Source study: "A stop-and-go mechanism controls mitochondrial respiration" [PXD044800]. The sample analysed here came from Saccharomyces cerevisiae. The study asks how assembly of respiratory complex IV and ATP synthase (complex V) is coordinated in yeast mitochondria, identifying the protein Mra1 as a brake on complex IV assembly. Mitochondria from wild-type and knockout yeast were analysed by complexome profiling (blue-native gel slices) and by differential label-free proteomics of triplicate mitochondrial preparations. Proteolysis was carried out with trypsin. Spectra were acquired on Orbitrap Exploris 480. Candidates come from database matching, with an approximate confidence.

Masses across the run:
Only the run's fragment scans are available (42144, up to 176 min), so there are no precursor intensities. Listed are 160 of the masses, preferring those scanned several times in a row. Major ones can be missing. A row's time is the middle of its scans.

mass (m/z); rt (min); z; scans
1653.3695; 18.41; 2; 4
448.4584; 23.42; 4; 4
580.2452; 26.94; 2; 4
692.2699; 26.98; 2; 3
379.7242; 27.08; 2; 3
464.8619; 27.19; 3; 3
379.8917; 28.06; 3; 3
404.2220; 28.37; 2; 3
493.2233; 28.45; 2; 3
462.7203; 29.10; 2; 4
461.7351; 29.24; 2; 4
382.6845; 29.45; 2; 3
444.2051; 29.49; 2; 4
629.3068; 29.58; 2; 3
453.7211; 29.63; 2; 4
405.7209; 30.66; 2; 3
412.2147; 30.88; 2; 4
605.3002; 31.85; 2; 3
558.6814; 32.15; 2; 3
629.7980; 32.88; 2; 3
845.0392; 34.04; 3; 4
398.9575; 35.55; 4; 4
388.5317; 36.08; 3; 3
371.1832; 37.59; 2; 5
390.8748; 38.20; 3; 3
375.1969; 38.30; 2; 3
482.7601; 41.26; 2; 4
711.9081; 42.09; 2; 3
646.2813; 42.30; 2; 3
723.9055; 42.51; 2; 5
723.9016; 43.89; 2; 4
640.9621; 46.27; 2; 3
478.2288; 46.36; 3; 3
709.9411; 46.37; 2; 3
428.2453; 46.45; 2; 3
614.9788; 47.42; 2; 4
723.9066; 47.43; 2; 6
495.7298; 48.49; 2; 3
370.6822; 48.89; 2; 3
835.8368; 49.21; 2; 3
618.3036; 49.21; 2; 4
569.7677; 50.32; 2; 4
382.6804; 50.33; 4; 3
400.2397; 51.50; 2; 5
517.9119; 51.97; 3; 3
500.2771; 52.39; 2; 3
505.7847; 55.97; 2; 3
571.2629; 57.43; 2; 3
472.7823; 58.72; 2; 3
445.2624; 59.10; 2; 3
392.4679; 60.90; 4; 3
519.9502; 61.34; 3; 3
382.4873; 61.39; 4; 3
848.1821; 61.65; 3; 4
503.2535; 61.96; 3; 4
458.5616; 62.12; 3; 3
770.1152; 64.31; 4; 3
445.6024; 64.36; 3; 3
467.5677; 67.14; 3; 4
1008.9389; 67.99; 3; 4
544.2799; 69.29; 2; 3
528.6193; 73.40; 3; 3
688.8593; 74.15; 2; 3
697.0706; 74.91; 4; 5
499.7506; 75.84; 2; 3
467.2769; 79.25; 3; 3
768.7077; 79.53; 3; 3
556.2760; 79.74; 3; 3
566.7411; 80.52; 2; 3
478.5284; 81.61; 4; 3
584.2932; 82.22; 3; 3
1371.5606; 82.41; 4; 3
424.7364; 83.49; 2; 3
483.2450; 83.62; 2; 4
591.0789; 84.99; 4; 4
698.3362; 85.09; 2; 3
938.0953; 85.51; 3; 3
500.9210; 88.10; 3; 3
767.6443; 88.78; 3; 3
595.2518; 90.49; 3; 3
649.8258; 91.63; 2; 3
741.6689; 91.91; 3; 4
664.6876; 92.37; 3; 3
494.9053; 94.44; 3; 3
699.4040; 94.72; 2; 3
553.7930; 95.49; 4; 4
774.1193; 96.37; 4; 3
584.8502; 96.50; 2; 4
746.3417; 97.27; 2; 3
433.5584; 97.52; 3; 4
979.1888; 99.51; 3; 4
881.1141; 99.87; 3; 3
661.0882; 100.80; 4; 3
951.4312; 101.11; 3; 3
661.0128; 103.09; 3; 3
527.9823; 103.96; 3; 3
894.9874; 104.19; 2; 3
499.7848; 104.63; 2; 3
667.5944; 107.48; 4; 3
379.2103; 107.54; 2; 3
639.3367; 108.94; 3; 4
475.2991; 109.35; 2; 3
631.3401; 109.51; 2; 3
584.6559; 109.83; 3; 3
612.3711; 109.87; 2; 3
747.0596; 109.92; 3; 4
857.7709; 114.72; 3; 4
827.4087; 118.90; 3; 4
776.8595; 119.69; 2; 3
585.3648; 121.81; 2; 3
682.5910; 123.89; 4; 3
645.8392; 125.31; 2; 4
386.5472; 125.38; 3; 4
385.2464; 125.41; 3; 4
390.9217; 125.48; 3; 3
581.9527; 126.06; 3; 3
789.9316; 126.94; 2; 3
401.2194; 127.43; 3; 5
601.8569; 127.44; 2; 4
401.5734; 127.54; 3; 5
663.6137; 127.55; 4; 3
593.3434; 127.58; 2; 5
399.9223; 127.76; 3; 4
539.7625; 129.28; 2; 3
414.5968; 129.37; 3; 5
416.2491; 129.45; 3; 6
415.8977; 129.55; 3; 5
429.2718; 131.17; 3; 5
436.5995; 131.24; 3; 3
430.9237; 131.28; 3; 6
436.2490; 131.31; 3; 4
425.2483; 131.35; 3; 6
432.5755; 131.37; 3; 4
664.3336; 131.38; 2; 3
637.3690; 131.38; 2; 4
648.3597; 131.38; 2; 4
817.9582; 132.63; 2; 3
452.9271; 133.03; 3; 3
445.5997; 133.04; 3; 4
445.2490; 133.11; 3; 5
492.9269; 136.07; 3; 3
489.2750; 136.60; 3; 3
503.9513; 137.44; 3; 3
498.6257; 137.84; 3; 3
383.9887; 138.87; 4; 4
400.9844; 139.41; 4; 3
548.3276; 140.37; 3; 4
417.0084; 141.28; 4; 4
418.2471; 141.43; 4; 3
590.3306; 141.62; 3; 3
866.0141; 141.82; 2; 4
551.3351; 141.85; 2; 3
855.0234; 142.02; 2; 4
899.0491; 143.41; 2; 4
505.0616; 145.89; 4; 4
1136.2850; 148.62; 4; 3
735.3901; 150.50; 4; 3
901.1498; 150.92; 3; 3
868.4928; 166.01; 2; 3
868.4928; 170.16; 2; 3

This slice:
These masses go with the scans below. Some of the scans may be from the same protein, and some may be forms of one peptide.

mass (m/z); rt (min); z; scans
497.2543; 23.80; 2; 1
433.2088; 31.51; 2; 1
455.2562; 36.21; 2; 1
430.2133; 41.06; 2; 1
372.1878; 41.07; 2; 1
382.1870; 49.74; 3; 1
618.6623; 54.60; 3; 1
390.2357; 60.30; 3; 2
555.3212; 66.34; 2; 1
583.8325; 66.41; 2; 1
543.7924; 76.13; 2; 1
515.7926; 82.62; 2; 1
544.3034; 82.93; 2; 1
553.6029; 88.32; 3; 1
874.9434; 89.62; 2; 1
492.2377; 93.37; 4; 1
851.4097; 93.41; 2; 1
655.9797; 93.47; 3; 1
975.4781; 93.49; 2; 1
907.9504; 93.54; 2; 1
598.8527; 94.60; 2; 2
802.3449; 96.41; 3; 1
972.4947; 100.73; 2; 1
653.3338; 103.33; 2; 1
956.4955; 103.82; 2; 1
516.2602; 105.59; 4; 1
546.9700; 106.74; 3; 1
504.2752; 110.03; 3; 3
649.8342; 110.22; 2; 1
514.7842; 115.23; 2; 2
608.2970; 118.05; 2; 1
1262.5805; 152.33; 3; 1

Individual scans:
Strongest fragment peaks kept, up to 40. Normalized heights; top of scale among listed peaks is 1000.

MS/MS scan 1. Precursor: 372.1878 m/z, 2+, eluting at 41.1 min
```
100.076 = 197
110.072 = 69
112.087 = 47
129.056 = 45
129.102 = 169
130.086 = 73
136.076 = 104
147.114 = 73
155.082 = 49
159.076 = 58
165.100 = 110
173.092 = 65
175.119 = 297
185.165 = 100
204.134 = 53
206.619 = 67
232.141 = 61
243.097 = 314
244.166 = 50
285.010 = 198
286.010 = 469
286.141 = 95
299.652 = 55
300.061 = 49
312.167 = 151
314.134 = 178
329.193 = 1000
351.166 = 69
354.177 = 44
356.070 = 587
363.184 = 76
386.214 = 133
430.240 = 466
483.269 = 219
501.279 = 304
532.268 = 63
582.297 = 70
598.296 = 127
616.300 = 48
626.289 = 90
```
Potential peptides:
  (+27.99)-VDATPGR - highly likely
From: Cytochrome c oxidase subunit 2 (COX2, P00410)
Peak labels: y1 175.119; y2 232.141; y3 329.193; y4 430.240; y5 501.279; y6 616.300; b2 243.097; b3 314.134; y3-NH3 312.167; y4-H2O++ 206.619; y5-H2O 483.269; y6-H2O 598.296; y6-H2O++ 299.652; a1 100.076; a3 286.141; parent-H2O++ 363.184; int. PG 155.082; int. AT 173.092; R-NH3 immonium 112.087

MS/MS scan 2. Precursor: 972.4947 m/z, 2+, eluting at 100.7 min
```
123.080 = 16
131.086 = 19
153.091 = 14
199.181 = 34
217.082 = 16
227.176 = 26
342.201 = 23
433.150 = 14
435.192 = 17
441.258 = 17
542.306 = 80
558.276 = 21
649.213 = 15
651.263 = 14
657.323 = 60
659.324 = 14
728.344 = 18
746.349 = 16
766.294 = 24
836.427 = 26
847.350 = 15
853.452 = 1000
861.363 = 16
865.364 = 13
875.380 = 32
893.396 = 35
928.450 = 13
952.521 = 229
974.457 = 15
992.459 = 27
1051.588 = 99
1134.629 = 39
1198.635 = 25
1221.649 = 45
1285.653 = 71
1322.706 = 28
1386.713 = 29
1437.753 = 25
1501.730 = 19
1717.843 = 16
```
Potential peptides:
  LLDTDTSM(+15.99)VVPVDTH(+15.99)IR - more likely than not
From: Cytochrome c oxidase subunit 2 (COX2, P00410), if the peptide is right
Peak labels: y3 441.258; y4 542.306; y5 657.323; y7 853.452; y8 952.521; y9 1051.588; y10 1198.635; y11 1285.653; y12 1386.713; y13 1501.730; b2 227.176; b3 342.201; b5 558.276; b6 659.324; b7 746.349; b8 893.396; b9 992.459; y7-NH3 836.427; y10-CH4SO 1134.629; y12-CH4SO 1322.706; b7-H2O 728.344; b8-H2O 875.380; b9-H2O 974.457; a2 199.181; int. DT 217.082; int. TSM(+15.99)V 435.192

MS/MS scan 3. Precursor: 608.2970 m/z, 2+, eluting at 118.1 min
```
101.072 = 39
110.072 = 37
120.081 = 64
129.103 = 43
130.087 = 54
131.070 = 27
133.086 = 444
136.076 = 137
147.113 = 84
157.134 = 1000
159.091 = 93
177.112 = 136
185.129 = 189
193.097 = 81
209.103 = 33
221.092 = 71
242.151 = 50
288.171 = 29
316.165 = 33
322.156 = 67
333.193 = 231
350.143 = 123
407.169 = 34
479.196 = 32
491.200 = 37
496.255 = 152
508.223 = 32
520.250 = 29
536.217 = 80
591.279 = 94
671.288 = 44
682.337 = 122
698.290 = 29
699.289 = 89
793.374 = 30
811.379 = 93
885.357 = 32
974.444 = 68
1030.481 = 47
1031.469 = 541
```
Potential peptides:
  AIGYQ(+0.98)WYWK - almost certain
From: Cytochrome c oxidase subunit 2 (COX2, P00410)
Peak labels: y1 147.113; y2 333.193; y3 496.255; y4 682.337; y5 811.379; y6 974.444; y7 1031.469; b2 185.129; b3 242.151; y1-H2O 129.103; y1-NH3 130.087; y2-NH3 316.165; a2 157.134; int. GY-CO 193.097; int. GY 221.092; int. YQ(+0.98)W 479.196; int. GYQ(+0.98)W 536.217; Y immonium 136.076; W immonium 159.091

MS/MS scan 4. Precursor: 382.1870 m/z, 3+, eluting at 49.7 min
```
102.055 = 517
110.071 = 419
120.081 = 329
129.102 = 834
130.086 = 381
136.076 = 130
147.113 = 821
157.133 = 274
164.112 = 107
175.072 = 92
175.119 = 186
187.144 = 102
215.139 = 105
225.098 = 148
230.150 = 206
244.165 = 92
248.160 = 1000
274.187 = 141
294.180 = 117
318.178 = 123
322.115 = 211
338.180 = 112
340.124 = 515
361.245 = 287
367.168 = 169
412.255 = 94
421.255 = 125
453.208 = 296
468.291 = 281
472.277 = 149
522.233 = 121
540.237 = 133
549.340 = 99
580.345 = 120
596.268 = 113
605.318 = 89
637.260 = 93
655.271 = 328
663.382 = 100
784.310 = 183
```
Potential peptides:
  DSHISDEITK - almost certain
From: Acyl-coenzyme A oxidase (POX1, P13711)
Peak labels: y1 147.113; y2 248.160; y3 361.245; y5 605.318; b3 340.124; b4 453.208; b5 540.237; b6 655.271; b7 784.310; y1-H2O 129.102; y1-NH3 130.086; y2-H2O 230.150; y4-H2O 472.277; b3-H2O 322.115; b5-H2O 522.233; b6-H2O 637.260; a2 175.072; int. IT-CO 187.144; int. IT 215.139; int. SH 225.098; int. SHI 338.180; E immonium 102.055; H immonium 110.071

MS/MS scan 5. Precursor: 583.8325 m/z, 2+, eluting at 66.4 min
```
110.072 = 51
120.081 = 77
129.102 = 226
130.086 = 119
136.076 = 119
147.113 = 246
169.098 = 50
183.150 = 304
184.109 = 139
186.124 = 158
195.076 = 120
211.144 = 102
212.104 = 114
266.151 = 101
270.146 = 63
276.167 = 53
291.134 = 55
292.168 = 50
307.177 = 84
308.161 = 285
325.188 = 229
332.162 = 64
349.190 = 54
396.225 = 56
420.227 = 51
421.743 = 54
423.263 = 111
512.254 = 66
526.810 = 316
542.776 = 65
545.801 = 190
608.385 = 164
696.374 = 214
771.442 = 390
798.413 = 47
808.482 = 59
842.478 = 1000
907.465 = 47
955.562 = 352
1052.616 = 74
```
Potential peptides:
  NPIAYK(+57.02)YIK - more likely than not
From: Cytochrome c oxidase subunit 2 (COX2, P00410), if the peptide is right
Peak labels: y1 147.113; y3 423.263; y5 771.442; y6 842.478; y6++ 421.743; y7 955.562; y8 1052.616; y8++ 526.810; b2 212.104; b3 325.188; b4 396.225; b7 907.465; y1-H2O 129.102; y1-NH3 130.086; b2-NH3 195.076; b3-H2O 307.177; b3-NH3 308.161; a2 184.109; int. PI-CO 183.150; int. PI 211.144; int. YK(+57.02) 349.190; int. AYK(+57.02) 420.227; int. YK(+57.02)Y 512.254; Y immonium 136.076

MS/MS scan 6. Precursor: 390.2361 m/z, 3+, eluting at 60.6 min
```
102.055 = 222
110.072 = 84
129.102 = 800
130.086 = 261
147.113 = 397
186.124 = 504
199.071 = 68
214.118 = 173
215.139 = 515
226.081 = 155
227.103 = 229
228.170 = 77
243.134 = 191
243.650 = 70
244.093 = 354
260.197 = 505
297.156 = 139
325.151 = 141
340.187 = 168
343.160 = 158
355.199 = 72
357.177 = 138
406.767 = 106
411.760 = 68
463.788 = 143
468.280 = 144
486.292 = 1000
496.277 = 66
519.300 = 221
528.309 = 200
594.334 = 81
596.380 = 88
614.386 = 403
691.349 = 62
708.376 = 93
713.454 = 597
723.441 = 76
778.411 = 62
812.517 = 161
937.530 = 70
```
Potential peptides:
  LENVVKPEIK - almost certain
From: ATP synthase subunit 5, mitochondrial (ATP5, P09457)
Peak labels: y1 147.113; y2 260.197; y4 486.292; y4++ 243.650; y5 614.386; y6 713.454; y7 812.517; y7++ 406.767; y8++ 463.788; y9++ 528.309; b2 243.134; b3 357.177; y1-H2O 129.102; y1-NH3 130.086; y4-H2O 468.280; y5-H2O 596.380; y9-H2O++ 519.300; a2 215.139; int. NV-CO 186.124; int. NV 214.118; int. EN-H2O 226.081; int. PE 227.103; int. VK 228.170; int. EN 244.093; int. ENV-H2O 325.151; int. PEI 340.187; int. ENV 343.160; int. KPE 355.199; E immonium 102.055

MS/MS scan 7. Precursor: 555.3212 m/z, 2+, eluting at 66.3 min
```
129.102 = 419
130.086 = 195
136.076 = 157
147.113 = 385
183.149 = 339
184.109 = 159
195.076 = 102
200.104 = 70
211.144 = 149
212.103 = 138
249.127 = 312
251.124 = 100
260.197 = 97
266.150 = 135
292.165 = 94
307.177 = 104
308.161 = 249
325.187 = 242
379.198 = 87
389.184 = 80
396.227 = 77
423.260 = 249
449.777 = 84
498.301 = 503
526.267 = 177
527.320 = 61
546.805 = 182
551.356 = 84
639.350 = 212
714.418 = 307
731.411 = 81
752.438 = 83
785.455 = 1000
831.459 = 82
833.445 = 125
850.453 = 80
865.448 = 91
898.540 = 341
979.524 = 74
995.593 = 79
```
Potential peptides:
  NPIAYKYIK - almost certain
From: Cytochrome c oxidase subunit 2 (COX2, P00410)
Peak labels: y1 147.113; y2 260.197; y3 423.260; y4 551.356; y5 714.418; y6 785.455; y7 898.540; y7++ 449.777; y8 995.593; y8++ 498.301; b2 212.103; b3 325.187; b4 396.227; b7 850.453; y1-H2O 129.102; y1-NH3 130.086; b2-NH3 195.076; b3-H2O 307.177; b3-NH3 308.161; b4-NH3 379.198; a2 184.109; parent-NH3++ 546.805; int. PI-CO 183.149; int. PI 211.144; int. YK 292.165; int. AYKY 526.267; Y immonium 136.076

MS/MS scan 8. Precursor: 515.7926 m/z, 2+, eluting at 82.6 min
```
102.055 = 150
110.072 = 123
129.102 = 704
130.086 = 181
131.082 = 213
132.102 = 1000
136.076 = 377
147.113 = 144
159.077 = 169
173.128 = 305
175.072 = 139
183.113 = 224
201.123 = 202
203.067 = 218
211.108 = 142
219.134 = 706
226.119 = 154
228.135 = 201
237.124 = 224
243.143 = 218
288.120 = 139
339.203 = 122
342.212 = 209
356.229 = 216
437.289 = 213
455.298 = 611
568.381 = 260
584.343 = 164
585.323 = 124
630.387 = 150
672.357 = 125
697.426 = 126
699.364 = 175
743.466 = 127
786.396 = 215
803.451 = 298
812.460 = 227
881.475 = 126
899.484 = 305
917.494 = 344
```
Potential peptides:
  LNKVLEDSI - almost certain
From: ATP synthase subunit 5, mitochondrial (ATP5, P09457)
Peak labels: y1 132.102; y2 219.134; y7 803.451; y8 917.494; b2 228.135; b3 356.229; b4 455.298; b5 568.381; b6 697.426; b7 812.460; b8 899.484; y2-H2O 201.123; b2-NH3 211.108; b3-NH3 339.203; b4-H2O 437.289; b8-H2O 881.475; int. DS-CO 175.072; int. DS 203.067; int. NKV 342.212; E immonium 102.055

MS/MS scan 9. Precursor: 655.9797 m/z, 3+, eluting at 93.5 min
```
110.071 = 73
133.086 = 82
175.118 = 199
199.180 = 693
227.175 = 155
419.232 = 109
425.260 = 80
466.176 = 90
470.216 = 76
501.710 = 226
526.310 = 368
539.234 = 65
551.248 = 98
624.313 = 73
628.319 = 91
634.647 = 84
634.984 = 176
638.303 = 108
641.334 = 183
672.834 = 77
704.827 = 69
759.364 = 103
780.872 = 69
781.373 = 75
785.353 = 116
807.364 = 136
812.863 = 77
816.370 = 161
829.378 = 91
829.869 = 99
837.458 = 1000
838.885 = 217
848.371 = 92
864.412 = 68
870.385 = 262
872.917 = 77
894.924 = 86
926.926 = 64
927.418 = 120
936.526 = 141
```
Potential peptides:
  LLDTDTSM(+15.99)VVPVDTHIR with a calcium ion in place of two protons (+37.947 Da) (unlocalised) - highly likely
From: Cytochrome c oxidase subunit 2 (COX2, P00410)
Peak labels: y1 175.118; y3 425.260; y4 526.310; y5 641.334; y7 837.458; y7++ 419.232; y8 936.526; y14++ 812.863; y15++ 870.385; y16++ 926.926; b2 227.175; y5-NH3 624.313; y14-CH4SO++ 780.872; y16-CH4SO++ 894.924; a2 199.180; parent-CH4SO+++ 634.647; H immonium 110.071; parent-CH4SO+++ 13C 634.984; y14-CH4SO++ 13C 781.373

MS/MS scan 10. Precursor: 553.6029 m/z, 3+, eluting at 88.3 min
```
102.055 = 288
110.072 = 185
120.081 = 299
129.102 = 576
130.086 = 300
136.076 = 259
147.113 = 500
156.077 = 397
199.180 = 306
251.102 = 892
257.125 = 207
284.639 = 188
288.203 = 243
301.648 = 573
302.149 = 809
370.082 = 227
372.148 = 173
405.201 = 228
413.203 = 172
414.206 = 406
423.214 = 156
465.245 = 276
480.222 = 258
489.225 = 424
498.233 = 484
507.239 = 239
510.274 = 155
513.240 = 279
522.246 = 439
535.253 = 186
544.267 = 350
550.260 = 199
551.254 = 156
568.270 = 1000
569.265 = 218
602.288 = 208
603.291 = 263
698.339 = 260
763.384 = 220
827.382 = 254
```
Potential peptides:
  LLDTDTSM(+15.99)VVPVDTH - more likely than not
From: Cytochrome c oxidase subunit 2 (COX2, P00410), if the peptide is right
Peak labels: y1 156.077; y2 257.125; y3 372.148; y5 568.270; y5++ 284.639; y5-H2O 550.260; a2 199.180; int. PVDT 413.203; H immonium 110.072

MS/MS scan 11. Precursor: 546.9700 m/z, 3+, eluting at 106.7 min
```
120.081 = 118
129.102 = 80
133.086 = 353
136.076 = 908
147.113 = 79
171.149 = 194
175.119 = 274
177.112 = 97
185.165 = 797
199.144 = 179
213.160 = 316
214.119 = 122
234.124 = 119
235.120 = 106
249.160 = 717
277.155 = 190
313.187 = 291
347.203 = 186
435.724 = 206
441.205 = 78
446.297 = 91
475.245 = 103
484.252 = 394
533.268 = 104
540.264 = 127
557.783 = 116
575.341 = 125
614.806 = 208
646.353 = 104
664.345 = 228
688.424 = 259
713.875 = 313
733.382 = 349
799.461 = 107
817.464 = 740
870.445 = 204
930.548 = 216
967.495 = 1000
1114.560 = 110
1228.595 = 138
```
Potential peptides:
  LVVVNFPHSIADATR - almost certain
From: Altered inheritance of mitochondria protein 36, mitochondrial (AIM36, Q03798)
Peak labels: y1 175.119; y3 347.203; y5 533.268; y6 646.353; y7 733.382; y8 870.445; y8++ 435.724; y9 967.495; y9++ 484.252; y10 1114.560; y10++ 557.783; y11 1228.595; y11++ 614.806; y12++ 664.345; y13++ 713.875; b2 213.160; y9-H2O++ 475.245; a2 185.165; int. VV-CO 171.149; int. VV 199.144; int. VN 214.119; int. PH 235.120; int. VVN 313.187; F immonium 120.081
Further peaks fit a co-eluting peptide: YLEIESVIK (2+), giving y1 147.113; b2 277.155; y4 446.297; y5 575.341; y6 688.424; y7 817.464; y8 930.548

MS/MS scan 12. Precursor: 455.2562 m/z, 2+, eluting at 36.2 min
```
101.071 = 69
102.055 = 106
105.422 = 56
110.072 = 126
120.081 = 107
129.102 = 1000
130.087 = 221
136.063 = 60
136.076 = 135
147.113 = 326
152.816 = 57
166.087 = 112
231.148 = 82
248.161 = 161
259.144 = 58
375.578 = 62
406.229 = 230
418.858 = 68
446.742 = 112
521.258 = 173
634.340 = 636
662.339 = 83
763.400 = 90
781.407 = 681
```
Potential peptides:
  KFIDSATK - almost certain
From: Acyl-coenzyme A oxidase (POX1, P13711)
Peak labels: y1 147.113; y2 248.161; y4 406.229; y5 521.258; y6 634.340; y7 781.407; b7 763.400; y1-H2O 129.102; y1-NH3 130.087; b2-NH3 259.144; parent-NH3++ 446.742; F immonium 120.081

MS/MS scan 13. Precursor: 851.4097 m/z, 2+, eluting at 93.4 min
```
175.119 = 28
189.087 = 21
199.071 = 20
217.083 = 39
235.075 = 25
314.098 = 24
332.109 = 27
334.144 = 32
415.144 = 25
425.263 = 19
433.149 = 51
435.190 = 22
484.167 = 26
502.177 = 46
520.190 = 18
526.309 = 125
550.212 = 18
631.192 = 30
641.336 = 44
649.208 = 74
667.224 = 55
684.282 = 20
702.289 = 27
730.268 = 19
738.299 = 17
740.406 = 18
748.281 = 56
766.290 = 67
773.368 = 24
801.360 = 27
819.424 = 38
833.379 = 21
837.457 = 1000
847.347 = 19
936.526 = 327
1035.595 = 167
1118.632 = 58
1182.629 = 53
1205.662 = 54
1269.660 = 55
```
Compared with scan 9, this peptide measures about 264.11 Da lighter. Shared peaks include that scan's y1, y3, y4, y5, y7 and y8.
Potential peptides:
  DTDTSM(+15.99)VVPVDTHIR - almost certain
From: Cytochrome c oxidase subunit 2 (COX2, P00410)
Peak labels: y1 175.119; y3 425.263; y4 526.309; y5 641.336; y6 740.406; y7 837.457; y8 936.526; y9 1035.595; y10 1182.629; y11 1269.660; b2 217.083; b3 332.109; b5 520.190; b6 667.224; b7 766.290; y10-CH4SO 1118.632; y11-CH4SO 1205.662; b2-H2O 199.071; b3-H2O 314.098; b4-H2O 415.144; b5-H2O 502.177; b6-H2O 649.208; b7-CH4SO 702.289; b7-H2O 748.281; b8-CH4SO 801.360; b8-H2O 847.347; a2 189.087; a7 738.299; int. SM(+15.99) 235.075; int. SM(+15.99)V 334.144; int. TSM(+15.99)V 435.190

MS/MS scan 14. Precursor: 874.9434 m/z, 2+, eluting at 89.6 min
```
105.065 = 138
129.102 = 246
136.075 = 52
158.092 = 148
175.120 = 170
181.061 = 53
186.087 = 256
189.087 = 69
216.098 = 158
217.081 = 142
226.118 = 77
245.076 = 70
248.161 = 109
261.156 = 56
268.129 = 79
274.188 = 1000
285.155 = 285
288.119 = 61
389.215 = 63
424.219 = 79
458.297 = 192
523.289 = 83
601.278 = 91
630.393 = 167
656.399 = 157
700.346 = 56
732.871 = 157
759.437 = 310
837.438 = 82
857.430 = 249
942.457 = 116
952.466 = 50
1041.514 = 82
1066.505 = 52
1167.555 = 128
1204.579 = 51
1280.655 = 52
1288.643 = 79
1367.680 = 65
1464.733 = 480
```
Potential peptides:
  NAVPSLTNDSNIVYNK - almost certain
From: Mitochondrial glycine transporter (HEM25, Q07534) (or a close relative)
Peak labels: y2 261.156; y3 424.219; y4 523.289; y8 952.466; y10 1167.555; y11 1280.655; y12 1367.680; y13 1464.733; y13++ 732.871; b2 186.087; b3 285.155; y1-H2O 129.102; b3-NH3 268.129; a2 158.092; Y immonium 136.075

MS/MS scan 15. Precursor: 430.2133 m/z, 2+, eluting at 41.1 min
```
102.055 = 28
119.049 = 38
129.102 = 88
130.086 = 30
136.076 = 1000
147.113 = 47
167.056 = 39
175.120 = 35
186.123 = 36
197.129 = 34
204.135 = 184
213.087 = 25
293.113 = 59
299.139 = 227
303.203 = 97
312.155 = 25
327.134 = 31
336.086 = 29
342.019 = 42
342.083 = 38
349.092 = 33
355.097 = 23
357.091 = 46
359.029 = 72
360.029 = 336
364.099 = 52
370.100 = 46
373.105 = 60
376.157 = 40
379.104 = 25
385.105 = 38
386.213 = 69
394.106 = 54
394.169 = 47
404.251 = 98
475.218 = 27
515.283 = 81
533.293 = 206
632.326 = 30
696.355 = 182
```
Potential peptides:
  YYETVGK - almost certain
From: Altered inheritance of mitochondria protein 36, mitochondrial (AIM36, Q03798)
Peak labels: y1 147.113; y2 204.135; y3 303.203; y4 404.251; y5 533.293; y6 696.355; b2 327.134; y1-H2O 129.102; y1-NH3 130.086; y2-H2O 186.123; y5-H2O 515.283; a2 299.139; int. YE 293.113; E immonium 102.055; Y immonium 136.076

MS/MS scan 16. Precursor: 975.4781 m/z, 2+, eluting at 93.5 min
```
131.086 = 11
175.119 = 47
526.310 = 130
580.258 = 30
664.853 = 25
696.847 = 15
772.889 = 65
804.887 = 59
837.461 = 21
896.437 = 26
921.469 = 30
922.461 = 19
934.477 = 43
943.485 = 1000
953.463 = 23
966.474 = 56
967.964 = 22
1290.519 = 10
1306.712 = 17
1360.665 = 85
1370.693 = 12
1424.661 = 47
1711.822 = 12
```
Potential peptides:
  LLDTDTSM(+15.99)VVPVDTHIR with a sodium ion in place of a proton (+21.982 Da); the site is not settled - about even
From: Cytochrome c oxidase subunit 2 (COX2, P00410), if the peptide is right
Peak labels: y1 175.119; y4 526.310; y7 837.461; b5 580.258; b13 1424.661; y12-CH4SO 1306.712; b13-CH4SO 1360.665; parent-CH4SO++ 943.485; parent-H2O++ 966.474

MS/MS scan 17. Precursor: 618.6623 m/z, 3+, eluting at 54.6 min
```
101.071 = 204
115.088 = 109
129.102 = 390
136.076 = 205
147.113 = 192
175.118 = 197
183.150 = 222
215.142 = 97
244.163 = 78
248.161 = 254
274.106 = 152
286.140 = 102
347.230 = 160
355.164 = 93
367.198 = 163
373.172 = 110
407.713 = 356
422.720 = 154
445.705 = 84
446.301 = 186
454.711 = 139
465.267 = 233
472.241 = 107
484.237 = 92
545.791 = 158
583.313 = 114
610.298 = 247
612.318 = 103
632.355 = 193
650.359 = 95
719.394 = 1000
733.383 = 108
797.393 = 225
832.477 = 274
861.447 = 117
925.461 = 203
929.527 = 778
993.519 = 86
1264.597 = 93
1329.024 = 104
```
Potential peptides:
  KKYETM(+15.99)QPLSGEVVTK - almost certain
From: Protein PET117, mitochondrial (PET117, Q02771)
Peak labels: y1 147.113; y2 248.161; y3 347.230; y4 446.301; y6 632.355; y7 719.394; y8 832.477; y9 929.527; y9++ 465.267; b2++ 129.102; b5 650.359; b6 797.393; b7 925.461; y4-NH3++ 215.142; b7-CH4SO 861.447; b7-NH3++ 454.711; int. SGE 274.106; int. GEV 286.140; int. SGEV 373.172; int. PLSGE 484.237; int. PLSGEV 583.313; Q immonium 101.071; Y immonium 136.076

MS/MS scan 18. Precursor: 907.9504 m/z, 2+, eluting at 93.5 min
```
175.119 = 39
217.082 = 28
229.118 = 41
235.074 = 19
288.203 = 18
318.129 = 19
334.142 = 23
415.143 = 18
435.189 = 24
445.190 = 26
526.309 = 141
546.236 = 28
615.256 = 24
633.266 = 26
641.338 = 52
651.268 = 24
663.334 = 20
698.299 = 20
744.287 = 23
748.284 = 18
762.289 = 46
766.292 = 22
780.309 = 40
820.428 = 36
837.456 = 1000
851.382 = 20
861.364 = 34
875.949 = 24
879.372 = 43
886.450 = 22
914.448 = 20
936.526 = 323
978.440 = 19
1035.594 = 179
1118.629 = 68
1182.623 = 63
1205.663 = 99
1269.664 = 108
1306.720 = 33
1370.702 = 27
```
Relative to scan 13, this peptide measures about 113.08 Da heavier. Shared peaks include scan 13's y1, y4, y5, y7, y8, y9, y10 and y11. Shifted by that mass: scan 13's b3 to 445.190 (b4 here), b5 to 633.266 (b6 here), b6 to 780.309 (b7 here), b7 to 879.372 (b8 here).
Potential peptides:
  LDTDTSM(+15.99)VVPVDTHIR - almost certain
From: Cytochrome c oxidase subunit 2 (COX2, P00410)
Peak labels: y1 175.119; y2 288.203; y4 526.309; y5 641.338; y7 837.456; y8 936.526; y9 1035.594; y10 1182.623; y11 1269.664; y12 1370.702; b2 229.118; b4 445.190; b5 546.236; b6 633.266; b7 780.309; b8 879.372; b9 978.440; y7-NH3 820.428; y10-CH4SO 1118.629; y11-CH4SO 1205.663; b6-H2O 615.256; b7-H2O 762.289; b8-H2O 861.364; b9-CH4SO 914.448; a8 851.382; parent-CH4SO++ 875.949; int. DT 217.082; int. SM(+15.99) 235.074; int. TDT 318.129; int. SM(+15.99)V 334.142; int. TSM(+15.99)V 435.189

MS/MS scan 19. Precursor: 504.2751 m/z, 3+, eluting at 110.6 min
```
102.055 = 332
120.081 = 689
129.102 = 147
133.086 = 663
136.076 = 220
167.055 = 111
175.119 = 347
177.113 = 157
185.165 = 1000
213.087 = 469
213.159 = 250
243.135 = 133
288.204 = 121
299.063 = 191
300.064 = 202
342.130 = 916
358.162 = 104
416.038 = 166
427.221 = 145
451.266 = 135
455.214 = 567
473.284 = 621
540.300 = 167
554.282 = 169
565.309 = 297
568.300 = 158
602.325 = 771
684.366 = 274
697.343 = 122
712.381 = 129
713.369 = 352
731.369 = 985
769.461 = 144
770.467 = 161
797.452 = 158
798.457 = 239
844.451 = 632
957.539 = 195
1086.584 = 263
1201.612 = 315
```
Potential peptides:
  VIPDELLEEGQLR - almost certain
From: Cytochrome c oxidase subunit 2 (COX2, P00410)
Peak labels: y1 175.119; y2 288.204; y4 473.284; y5 602.325; y6 731.369; y7 844.451; y8 957.539; y9 1086.584; y10 1201.612; b2 213.159; b5 554.282; y6-H2O 713.369; a2 185.165; int. PD 213.087; int. EL 243.135; int. PDE 342.130; int. DEL 358.162; int. IPDE 455.214; int. PDELL 568.300; int. PDELLE 697.343; E immonium 102.055

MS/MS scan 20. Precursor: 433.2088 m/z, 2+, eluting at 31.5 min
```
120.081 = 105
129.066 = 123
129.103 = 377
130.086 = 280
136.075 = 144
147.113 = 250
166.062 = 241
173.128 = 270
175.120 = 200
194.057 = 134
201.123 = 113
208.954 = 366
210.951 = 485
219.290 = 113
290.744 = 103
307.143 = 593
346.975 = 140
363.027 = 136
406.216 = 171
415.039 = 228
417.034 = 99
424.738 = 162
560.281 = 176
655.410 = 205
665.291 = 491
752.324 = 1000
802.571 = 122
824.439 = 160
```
Potential peptides:
  LSGSDVC(+57.02)K - almost certain
From: Altered inheritance of mitochondria protein 36, mitochondrial (AIM36, Q03798)
Peak labels: y1 147.113; y2 307.143; y3 406.216; y6 665.291; y7 752.324; b2 201.123; y1-H2O 129.103; y1-NH3 130.086; a2 173.128

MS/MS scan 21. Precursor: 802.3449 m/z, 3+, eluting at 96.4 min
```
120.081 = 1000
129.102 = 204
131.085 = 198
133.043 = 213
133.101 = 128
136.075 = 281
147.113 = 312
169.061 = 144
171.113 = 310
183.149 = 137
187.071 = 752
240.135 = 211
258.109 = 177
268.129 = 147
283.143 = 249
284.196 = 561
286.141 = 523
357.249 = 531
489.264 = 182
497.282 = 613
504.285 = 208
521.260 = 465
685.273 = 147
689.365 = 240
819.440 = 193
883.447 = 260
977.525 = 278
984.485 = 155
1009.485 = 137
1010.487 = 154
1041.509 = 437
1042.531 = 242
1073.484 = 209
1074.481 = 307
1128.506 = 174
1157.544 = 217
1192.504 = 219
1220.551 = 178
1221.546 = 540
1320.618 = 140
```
Potential peptides:
  EGVFYGAC(+57.02)SELC(+47.98)GTGHANM(+15.99)PIK - about even
From: Cytochrome c oxidase subunit 2 (COX2, P00410), if the peptide is right
Peak labels: y1 147.113; y3 357.249; y4 504.285; y6 689.365; y8 883.447; y9 984.485; y10 1041.509; y10++ 521.260; y11 1192.504; b2 187.071; b3 286.141; y1-H2O 129.102; y8-CH4SO 819.440; y10-CH4SO++ 489.264; y11-CH4SO 1128.506; b2-H2O 169.061; b3-H2O 268.129; F immonium 120.081; C(cam) immonium 133.043; Y immonium 136.075

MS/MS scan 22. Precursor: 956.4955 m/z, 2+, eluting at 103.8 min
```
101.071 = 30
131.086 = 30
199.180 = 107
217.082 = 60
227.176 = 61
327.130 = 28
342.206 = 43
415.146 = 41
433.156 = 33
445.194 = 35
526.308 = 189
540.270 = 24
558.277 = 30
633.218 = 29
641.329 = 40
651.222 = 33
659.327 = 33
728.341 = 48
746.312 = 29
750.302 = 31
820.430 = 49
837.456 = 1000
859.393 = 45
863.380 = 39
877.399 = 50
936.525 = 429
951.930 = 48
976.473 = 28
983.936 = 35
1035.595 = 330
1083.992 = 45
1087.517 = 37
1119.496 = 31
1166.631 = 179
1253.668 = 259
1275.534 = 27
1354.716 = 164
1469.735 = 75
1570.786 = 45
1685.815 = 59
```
Relative to scan 9, this peptide measures about 53.94 Da lighter. Shared peaks include that scan's b2, y4, y5, y7 and y8.
Potential peptides:
  LLDTDTSMVVPVDTHIR - almost certain
From: Cytochrome c oxidase subunit 2 (COX2, P00410)
Peak labels: y4 526.308; y5 641.329; y7 837.456; y8 936.525; y9 1035.595; y10 1166.631; y11 1253.668; y12 1354.716; y13 1469.735; y14 1570.786; y15 1685.815; b2 227.176; b3 342.206; b5 558.277; b6 659.327; b8 877.399; b9 976.473; y7-NH3 820.430; b5-H2O 540.270; b7-H2O 728.341; b8-H2O 859.393; a2 199.180; int. DT 217.082; int. DTDT 433.156; int. LDTD 445.194

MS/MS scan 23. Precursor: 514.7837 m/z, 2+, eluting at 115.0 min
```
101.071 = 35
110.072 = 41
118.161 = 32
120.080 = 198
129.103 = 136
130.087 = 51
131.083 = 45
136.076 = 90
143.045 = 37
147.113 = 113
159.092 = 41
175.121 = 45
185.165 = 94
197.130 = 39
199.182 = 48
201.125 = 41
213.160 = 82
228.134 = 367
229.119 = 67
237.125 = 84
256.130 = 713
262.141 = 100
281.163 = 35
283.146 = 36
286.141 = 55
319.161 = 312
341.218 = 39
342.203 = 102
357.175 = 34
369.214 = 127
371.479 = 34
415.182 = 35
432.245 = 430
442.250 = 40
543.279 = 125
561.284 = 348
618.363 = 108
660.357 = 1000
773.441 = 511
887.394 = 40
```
Potential peptides:
  (+27.99)-GGLIVELGDK - highly likely
From: ATP synthase subunit 5, mitochondrial (ATP5, P09457)
Peak labels: y1 147.113; y2 262.141; y3 319.161; y4 432.245; y5 561.284; y6 660.357; y7 773.441; b2 143.045; b3 256.130; b4 369.214; y1-H2O 129.103; y1-NH3 130.087; y5-H2O 543.279; a3 228.134; a4 341.218; int. IV-CO 185.165; int. VE-CO 201.125; int. IV 213.160; int. VE 229.119; int. LGD 286.141; int. IVE 342.203; int. ELGD 415.182

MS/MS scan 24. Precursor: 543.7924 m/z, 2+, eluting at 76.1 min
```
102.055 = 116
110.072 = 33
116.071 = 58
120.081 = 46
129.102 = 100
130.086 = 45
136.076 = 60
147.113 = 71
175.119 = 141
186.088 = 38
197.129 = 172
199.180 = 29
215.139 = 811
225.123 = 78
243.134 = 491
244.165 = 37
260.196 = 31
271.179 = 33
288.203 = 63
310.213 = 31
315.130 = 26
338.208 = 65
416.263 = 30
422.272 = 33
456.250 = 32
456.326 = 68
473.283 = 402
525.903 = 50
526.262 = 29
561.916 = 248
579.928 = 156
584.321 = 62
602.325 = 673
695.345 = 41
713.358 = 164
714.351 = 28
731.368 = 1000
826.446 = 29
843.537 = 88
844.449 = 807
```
Compared with scan 19, this peptide measures about 424.23 Da lighter. Shared peaks include scan 19's y1, y2, y4, y5, y6 and y7.
Potential peptides:
  ELLEEGQLR - almost certain
From: Cytochrome c oxidase subunit 2 (COX2, P00410)
Peak labels: y1 175.119; y2 288.203; y3 416.263; y4 473.283; y5 602.325; y6 731.368; y7 844.449; b2 243.134; y2-NH3 271.179; y6-H2O 713.358; y7-H2O 826.446; b2-H2O 225.123; b3-H2O 338.208; a1 102.055; a2 215.139; int. GQ 186.088; int. EGQ 315.130

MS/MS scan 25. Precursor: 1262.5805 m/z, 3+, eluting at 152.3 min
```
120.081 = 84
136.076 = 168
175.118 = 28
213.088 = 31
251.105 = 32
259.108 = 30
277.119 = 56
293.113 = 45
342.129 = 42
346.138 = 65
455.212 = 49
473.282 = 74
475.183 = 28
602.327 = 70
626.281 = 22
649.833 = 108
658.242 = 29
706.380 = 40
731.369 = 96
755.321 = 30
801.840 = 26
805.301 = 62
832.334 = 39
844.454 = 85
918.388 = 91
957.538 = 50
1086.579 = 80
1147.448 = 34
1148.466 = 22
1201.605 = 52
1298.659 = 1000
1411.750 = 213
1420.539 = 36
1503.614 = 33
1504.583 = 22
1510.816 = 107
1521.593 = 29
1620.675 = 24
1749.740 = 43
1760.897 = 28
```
Relative to scan 19, this peptide measures about 2274.92 Da heavier. The peaks in common include scan 19's y1, y4, y5, y6, y7, y8, y9 and y10.
Potential peptides:
  YEYSDFINDSGETVEFESYVIPDELLEEGQLR - almost certain
From: Cytochrome c oxidase subunit 2 (COX2, P00410)
Peak labels: y1 175.118; y4 473.282; y5 602.327; y6 731.369; y7 844.454; y8 957.538; y9 1086.579; y10 1201.605; y11 1298.659; y11++ 649.833; y12 1411.750; y12++ 706.380; y13 1510.816; y15 1760.897; b2 293.113; b5 658.242; b6 805.301; b7 918.388; b9 1147.448; b12 1420.539; b13 1521.593; b14 1620.675; b13-H2O 1503.614; b13-NH3 1504.583; int. PD 213.088; int. YS 251.105; int. EF-H2O 259.108; int. EF 277.119; int. PDE 342.129; int. IPDE 455.212; F immonium 120.081; Y immonium 136.076

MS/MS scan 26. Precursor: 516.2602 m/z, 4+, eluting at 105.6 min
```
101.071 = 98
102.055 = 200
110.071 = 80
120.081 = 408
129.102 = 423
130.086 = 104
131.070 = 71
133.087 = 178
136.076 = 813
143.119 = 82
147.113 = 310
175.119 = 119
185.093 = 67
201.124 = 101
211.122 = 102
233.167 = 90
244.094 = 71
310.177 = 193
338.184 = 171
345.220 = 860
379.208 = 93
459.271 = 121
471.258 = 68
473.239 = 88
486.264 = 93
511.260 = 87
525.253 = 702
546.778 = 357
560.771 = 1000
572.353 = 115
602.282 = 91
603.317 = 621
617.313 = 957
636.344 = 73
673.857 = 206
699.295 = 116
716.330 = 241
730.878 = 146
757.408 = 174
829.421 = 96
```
Potential peptides:
  TLRDDRYEALLNEYYK - almost certain
From: Altered inheritance of mitochondria protein 36, mitochondrial (AIM36, Q03798)
Peak labels: y1 147.113; y2 310.177; y3 473.239; y4 602.282; y5 716.330; y6 829.421; b4 486.264; b6++ 379.208; b8++ 525.253; b9++ 560.771; b10++ 617.313; b11++ 673.857; b12++ 730.878; y1-H2O 129.102; y1-NH3 130.086; y5-NH3 699.295; int. NE 244.094; E immonium 102.055; Y immonium 136.076

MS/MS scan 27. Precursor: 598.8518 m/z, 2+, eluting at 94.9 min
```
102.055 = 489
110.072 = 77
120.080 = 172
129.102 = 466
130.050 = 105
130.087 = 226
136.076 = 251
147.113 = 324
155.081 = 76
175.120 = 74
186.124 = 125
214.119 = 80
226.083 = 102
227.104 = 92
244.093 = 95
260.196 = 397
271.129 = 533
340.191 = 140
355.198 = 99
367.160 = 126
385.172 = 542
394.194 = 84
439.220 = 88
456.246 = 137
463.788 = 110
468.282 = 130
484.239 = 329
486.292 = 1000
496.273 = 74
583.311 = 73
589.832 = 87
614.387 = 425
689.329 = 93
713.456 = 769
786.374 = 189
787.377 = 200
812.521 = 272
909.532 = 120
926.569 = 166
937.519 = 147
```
Compared with scan 6, this peptide measures about 28.00 Da heavier. The peaks in common include scan 6's y1, y2, y4, y5, y6, y7 and y8++. Moved by the same mass: that scan's b2 to 271.129, b3 to 385.172.
Potential peptides:
  (+27.99)-LENVVKPEIK - highly likely
From: ATP synthase subunit 5, mitochondrial (ATP5, P09457)
Peak labels: y1 147.113; y2 260.196; y4 486.292; y5 614.387; y6 713.456; y7 812.521; y8 926.569; y8++ 463.788; b2 271.129; b3 385.172; b4 484.239; b5 583.311; y1-H2O 129.102; y1-NH3 130.087; y4-H2O 468.282; y8-NH3 909.532; b3-H2O 367.160; a4 456.246; int. NV-CO 186.124; int. NV 214.119; int. EN-H2O 226.083; int. PE 227.104; int. EN 244.093; int. KPE 355.198; E immonium 102.055

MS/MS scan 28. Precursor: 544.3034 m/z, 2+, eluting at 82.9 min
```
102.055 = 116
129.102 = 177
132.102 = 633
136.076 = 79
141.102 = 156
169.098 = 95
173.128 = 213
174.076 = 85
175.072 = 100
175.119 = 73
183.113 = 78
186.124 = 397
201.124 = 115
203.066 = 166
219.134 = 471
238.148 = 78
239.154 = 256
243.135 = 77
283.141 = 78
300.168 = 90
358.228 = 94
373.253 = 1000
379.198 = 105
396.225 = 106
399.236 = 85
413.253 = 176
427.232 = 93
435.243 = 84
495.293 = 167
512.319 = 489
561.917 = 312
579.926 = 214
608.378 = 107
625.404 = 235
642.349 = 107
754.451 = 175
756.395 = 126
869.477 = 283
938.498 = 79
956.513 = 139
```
Against scan 8, the neutral mass is about 57.02 Da heavier. The peaks in common include that scan's y1 and y2. Moved by the same mass: that scan's b3 to 413.253, b4 to 512.319, b5 to 625.404, b6 to 754.451, b7 to 869.477.
Potential peptides:
  LNK(+57.02)VLEDSI - about even
  (+57.02)-LNKVLEDSI - less likely
From: ATP synthase subunit 5, mitochondrial (ATP5, P09457), if the peptide is right
Peak labels for the first candidate: y1 132.102; y2 219.134; b3 413.253; b4 512.319; b5 625.404; b6 754.451; b7 869.477; b7++ 435.243; b8 956.513; y2-H2O 201.124; b3-NH3 396.225; b4-NH3 495.293; b5-NH3 608.378; b8-H2O 938.498; int. DS-CO 175.072; int. DS 203.066; int. LE 243.135; int. NK(+57.02) 300.168; int. NK(+57.02)V 399.236; E immonium 102.055

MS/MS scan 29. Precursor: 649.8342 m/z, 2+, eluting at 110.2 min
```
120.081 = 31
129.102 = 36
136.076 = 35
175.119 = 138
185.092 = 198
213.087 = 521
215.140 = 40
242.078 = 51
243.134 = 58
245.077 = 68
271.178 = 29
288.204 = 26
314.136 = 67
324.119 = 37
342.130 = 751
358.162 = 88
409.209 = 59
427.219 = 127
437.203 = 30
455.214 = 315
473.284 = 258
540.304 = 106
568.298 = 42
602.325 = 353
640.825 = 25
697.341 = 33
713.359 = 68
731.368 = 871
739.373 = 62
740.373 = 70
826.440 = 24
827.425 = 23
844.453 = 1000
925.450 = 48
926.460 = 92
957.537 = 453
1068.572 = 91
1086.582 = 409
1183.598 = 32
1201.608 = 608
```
Compared with scan 24, the neutral mass is about 212.08 Da heavier. The peaks in common include that scan's y1, y2, y4, y5, y6 and y7. Shifted by that mass: scan 24's b2 to 455.214 (b4 here).
Potential peptides:
  PDELLEEGQLR - almost certain
From: Cytochrome c oxidase subunit 2 (COX2, P00410)
Peak labels: y1 175.119; y2 288.204; y4 473.284; y5 602.325; y6 731.368; y7 844.453; y8 957.537; y9 1086.582; y10 1201.608; b2 213.087; b3 342.130; b4 455.214; b5 568.298; b6 697.341; y2-NH3 271.178; y6-H2O 713.359; y7-H2O 826.440; y7-NH3 827.425; y9-H2O 1068.572; y10-H2O 1183.598; b3-H2O 324.119; b4-H2O 437.203; a2 185.092; a3 314.136; a4 427.219; a5 540.304; parent-H2O++ 640.825; int. EL-CO 215.140; int. EL 243.134; int. DE 245.077; int. DEL 358.162

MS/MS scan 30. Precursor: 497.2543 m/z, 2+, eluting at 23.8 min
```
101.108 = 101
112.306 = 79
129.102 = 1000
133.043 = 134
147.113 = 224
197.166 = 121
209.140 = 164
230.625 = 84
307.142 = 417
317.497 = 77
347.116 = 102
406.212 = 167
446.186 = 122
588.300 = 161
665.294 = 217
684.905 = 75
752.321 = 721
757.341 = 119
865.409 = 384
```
Against scan 20, this peptide measures about 128.09 Da heavier. Recurring here: that scan's y1, y2, y3, y6 and y7.
Potential peptides:
  KLSGSDVC(+57.02)K - almost certain
From: Altered inheritance of mitochondria protein 36, mitochondrial (AIM36, Q03798)
Peak labels: y1 147.113; y2 307.142; y3 406.212; y6 665.294; y7 752.321; y8 865.409; b6 588.300; y1-H2O 129.102; a1 101.108; C(cam) immonium 133.043

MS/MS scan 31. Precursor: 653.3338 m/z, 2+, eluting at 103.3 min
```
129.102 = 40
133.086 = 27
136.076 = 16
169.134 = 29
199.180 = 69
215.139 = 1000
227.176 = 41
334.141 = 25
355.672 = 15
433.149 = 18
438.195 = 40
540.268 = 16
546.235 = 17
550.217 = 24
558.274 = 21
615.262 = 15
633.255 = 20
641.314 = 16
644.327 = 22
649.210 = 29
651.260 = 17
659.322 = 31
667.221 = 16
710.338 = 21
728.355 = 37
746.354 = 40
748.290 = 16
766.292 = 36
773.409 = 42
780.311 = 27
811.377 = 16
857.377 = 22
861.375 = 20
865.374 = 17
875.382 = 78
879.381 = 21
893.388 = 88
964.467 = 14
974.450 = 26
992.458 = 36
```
Against scan 22, the neutral mass is about 606.32 Da lighter. Shared peaks include scan 22's b2, b5 and b6. Moved by the same mass: that scan's y14 to 964.467 (y9 here).
Potential peptides:
  LLDTDTSM(+15.99)VVPV - almost certain
From: Cytochrome c oxidase subunit 2 (COX2, P00410)
Peak labels: y2 215.139; y9 964.467; b2 227.176; b5 558.274; b6 659.322; b7 746.354; b8 893.388; b9 992.458; b5-H2O 540.268; b6-H2O 641.314; b8-H2O 875.382; b9-H2O 974.450; a2 199.180; parent-H2O++ 644.327; int. SM(+15.99)V 334.141

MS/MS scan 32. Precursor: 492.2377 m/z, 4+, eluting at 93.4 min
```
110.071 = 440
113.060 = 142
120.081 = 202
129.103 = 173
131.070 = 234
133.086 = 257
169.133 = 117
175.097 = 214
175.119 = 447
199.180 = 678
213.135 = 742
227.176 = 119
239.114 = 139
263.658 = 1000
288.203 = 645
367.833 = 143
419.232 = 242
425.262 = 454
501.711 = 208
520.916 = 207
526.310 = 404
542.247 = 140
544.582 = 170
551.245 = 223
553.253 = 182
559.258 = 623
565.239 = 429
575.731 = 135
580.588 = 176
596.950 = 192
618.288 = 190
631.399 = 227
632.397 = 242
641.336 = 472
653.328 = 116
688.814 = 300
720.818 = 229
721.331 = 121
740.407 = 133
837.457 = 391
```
Same neutral mass as scan 9, in a different charge state and at about the same time. Recurring here: that scan's b2, y1, y3, y4, y5, y7 and y7++.
Potential peptides:
  LLDTDTSM(+15.99)VVPVDTHIR with a calcium ion in place of two protons (+37.947 Da); the site is not settled - highly likely
From: Cytochrome c oxidase subunit 2 (COX2, P00410)
Peak labels: y1 175.119; y2 288.203; y3 425.262; y3++ 213.135; y4 526.310; y4++ 263.658; y5 641.336; y6 740.407; y7 837.457; y7++ 419.232; y14+++ 542.247; y15+++ 580.588; y16+++ 618.288; b2 227.176; a2 199.180; int. TH 239.114; H immonium 110.071

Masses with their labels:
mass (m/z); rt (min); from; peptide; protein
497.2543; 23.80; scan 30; KLSGSDVC(+57.02)K; AIM36
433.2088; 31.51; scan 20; LSGSDVC(+57.02)K; AIM36
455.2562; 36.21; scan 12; KFIDSATK; POX1
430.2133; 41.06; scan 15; YYETVGK; AIM36
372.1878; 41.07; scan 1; (+27.99)-VDATPGR; COX2
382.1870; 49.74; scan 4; DSHISDEITK; POX1
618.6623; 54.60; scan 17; KKYETM(+15.99)QPLSGEVVTK; PET117
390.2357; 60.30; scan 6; LENVVKPEIK; ATP5
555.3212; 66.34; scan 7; NPIAYKYIK; COX2
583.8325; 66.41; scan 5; NPIAYK(+57.02)YIK (uncertain); COX2, if the peptide is right
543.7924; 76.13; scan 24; ELLEEGQLR; COX2
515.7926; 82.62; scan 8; LNKVLEDSI; ATP5
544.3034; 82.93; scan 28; LNK(+57.02)VLEDSI (uncertain); ATP5, if the peptide is right
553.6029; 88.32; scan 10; LLDTDTSM(+15.99)VVPVDTH (uncertain); COX2, if the peptide is right
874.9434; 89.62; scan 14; NAVPSLTNDSNIVYNK; HEM25 (or a close relative)
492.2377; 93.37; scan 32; LLDTDTSM(+15.99)VVPVDTHIR and a calcium ion in place of two protons (+37.947 Da), position not fixed by the fragments; COX2
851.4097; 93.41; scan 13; DTDTSM(+15.99)VVPVDTHIR; COX2
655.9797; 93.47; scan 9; LLDTDTSM(+15.99)VVPVDTHIR with a calcium ion in place of two protons (+37.947 Da); the site is not settled; COX2
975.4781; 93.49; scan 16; LLDTDTSM(+15.99)VVPVDTHIR plus a sodium ion in place of a proton (+21.982 Da), site not determined (only a guess); COX2, if the peptide is right
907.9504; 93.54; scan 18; LDTDTSM(+15.99)VVPVDTHIR; COX2
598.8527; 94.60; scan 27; (+27.99)-LENVVKPEIK; ATP5
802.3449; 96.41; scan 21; EGVFYGAC(+57.02)SELC(+47.98)GTGHANM(+15.99)PIK (only a guess); COX2, if the peptide is right
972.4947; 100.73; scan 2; LLDTDTSM(+15.99)VVPVDTH(+15.99)IR (uncertain); COX2, if the peptide is right
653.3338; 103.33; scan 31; LLDTDTSM(+15.99)VVPV; COX2
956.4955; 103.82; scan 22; LLDTDTSMVVPVDTHIR; COX2
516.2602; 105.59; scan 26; TLRDDRYEALLNEYYK; AIM36
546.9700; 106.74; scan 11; LVVVNFPHSIADATR; AIM36
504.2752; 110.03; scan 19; VIPDELLEEGQLR; COX2
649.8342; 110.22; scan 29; PDELLEEGQLR; COX2
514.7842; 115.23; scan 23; (+27.99)-GGLIVELGDK; ATP5
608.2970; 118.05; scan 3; AIGYQ(+0.98)WYWK; COX2
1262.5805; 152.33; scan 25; YEYSDFINDSGETVEFESYVIPDELLEEGQLR; COX2

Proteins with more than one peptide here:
- Scans 1, 3, 7, 9, 13, 18, 19, 22, 24, 25, 29, 31 and 32: 11 peptides of Cytochrome c oxidase subunit 2 (COX2, P00410). These scans cover residues 68-76, 119-176 and 197-203 of its 251 residues. Scans 2, 5, 10, 16 and 21 may belong here too.
- Scans 4 and 12: 2 peptides of Acyl-coenzyme A oxidase (POX1, P13711). These scans cover residues 505-512 and 606-615 of its 748 residues.
- Scans 6, 8, 23 and 27: 3 peptides of ATP synthase subunit 5, mitochondrial (ATP5, P09457). These scans cover residues 172-191 and 204-212 of its 212 residues. Scan 28 may belong here too.
- Scans 11, 15, 20, 26 and 30: 5 peptides of Altered inheritance of mitochondria protein 36, mitochondrial (AIM36, Q03798). These scans cover residues 157-172, 206-220 and 236-251 of its 255 residues.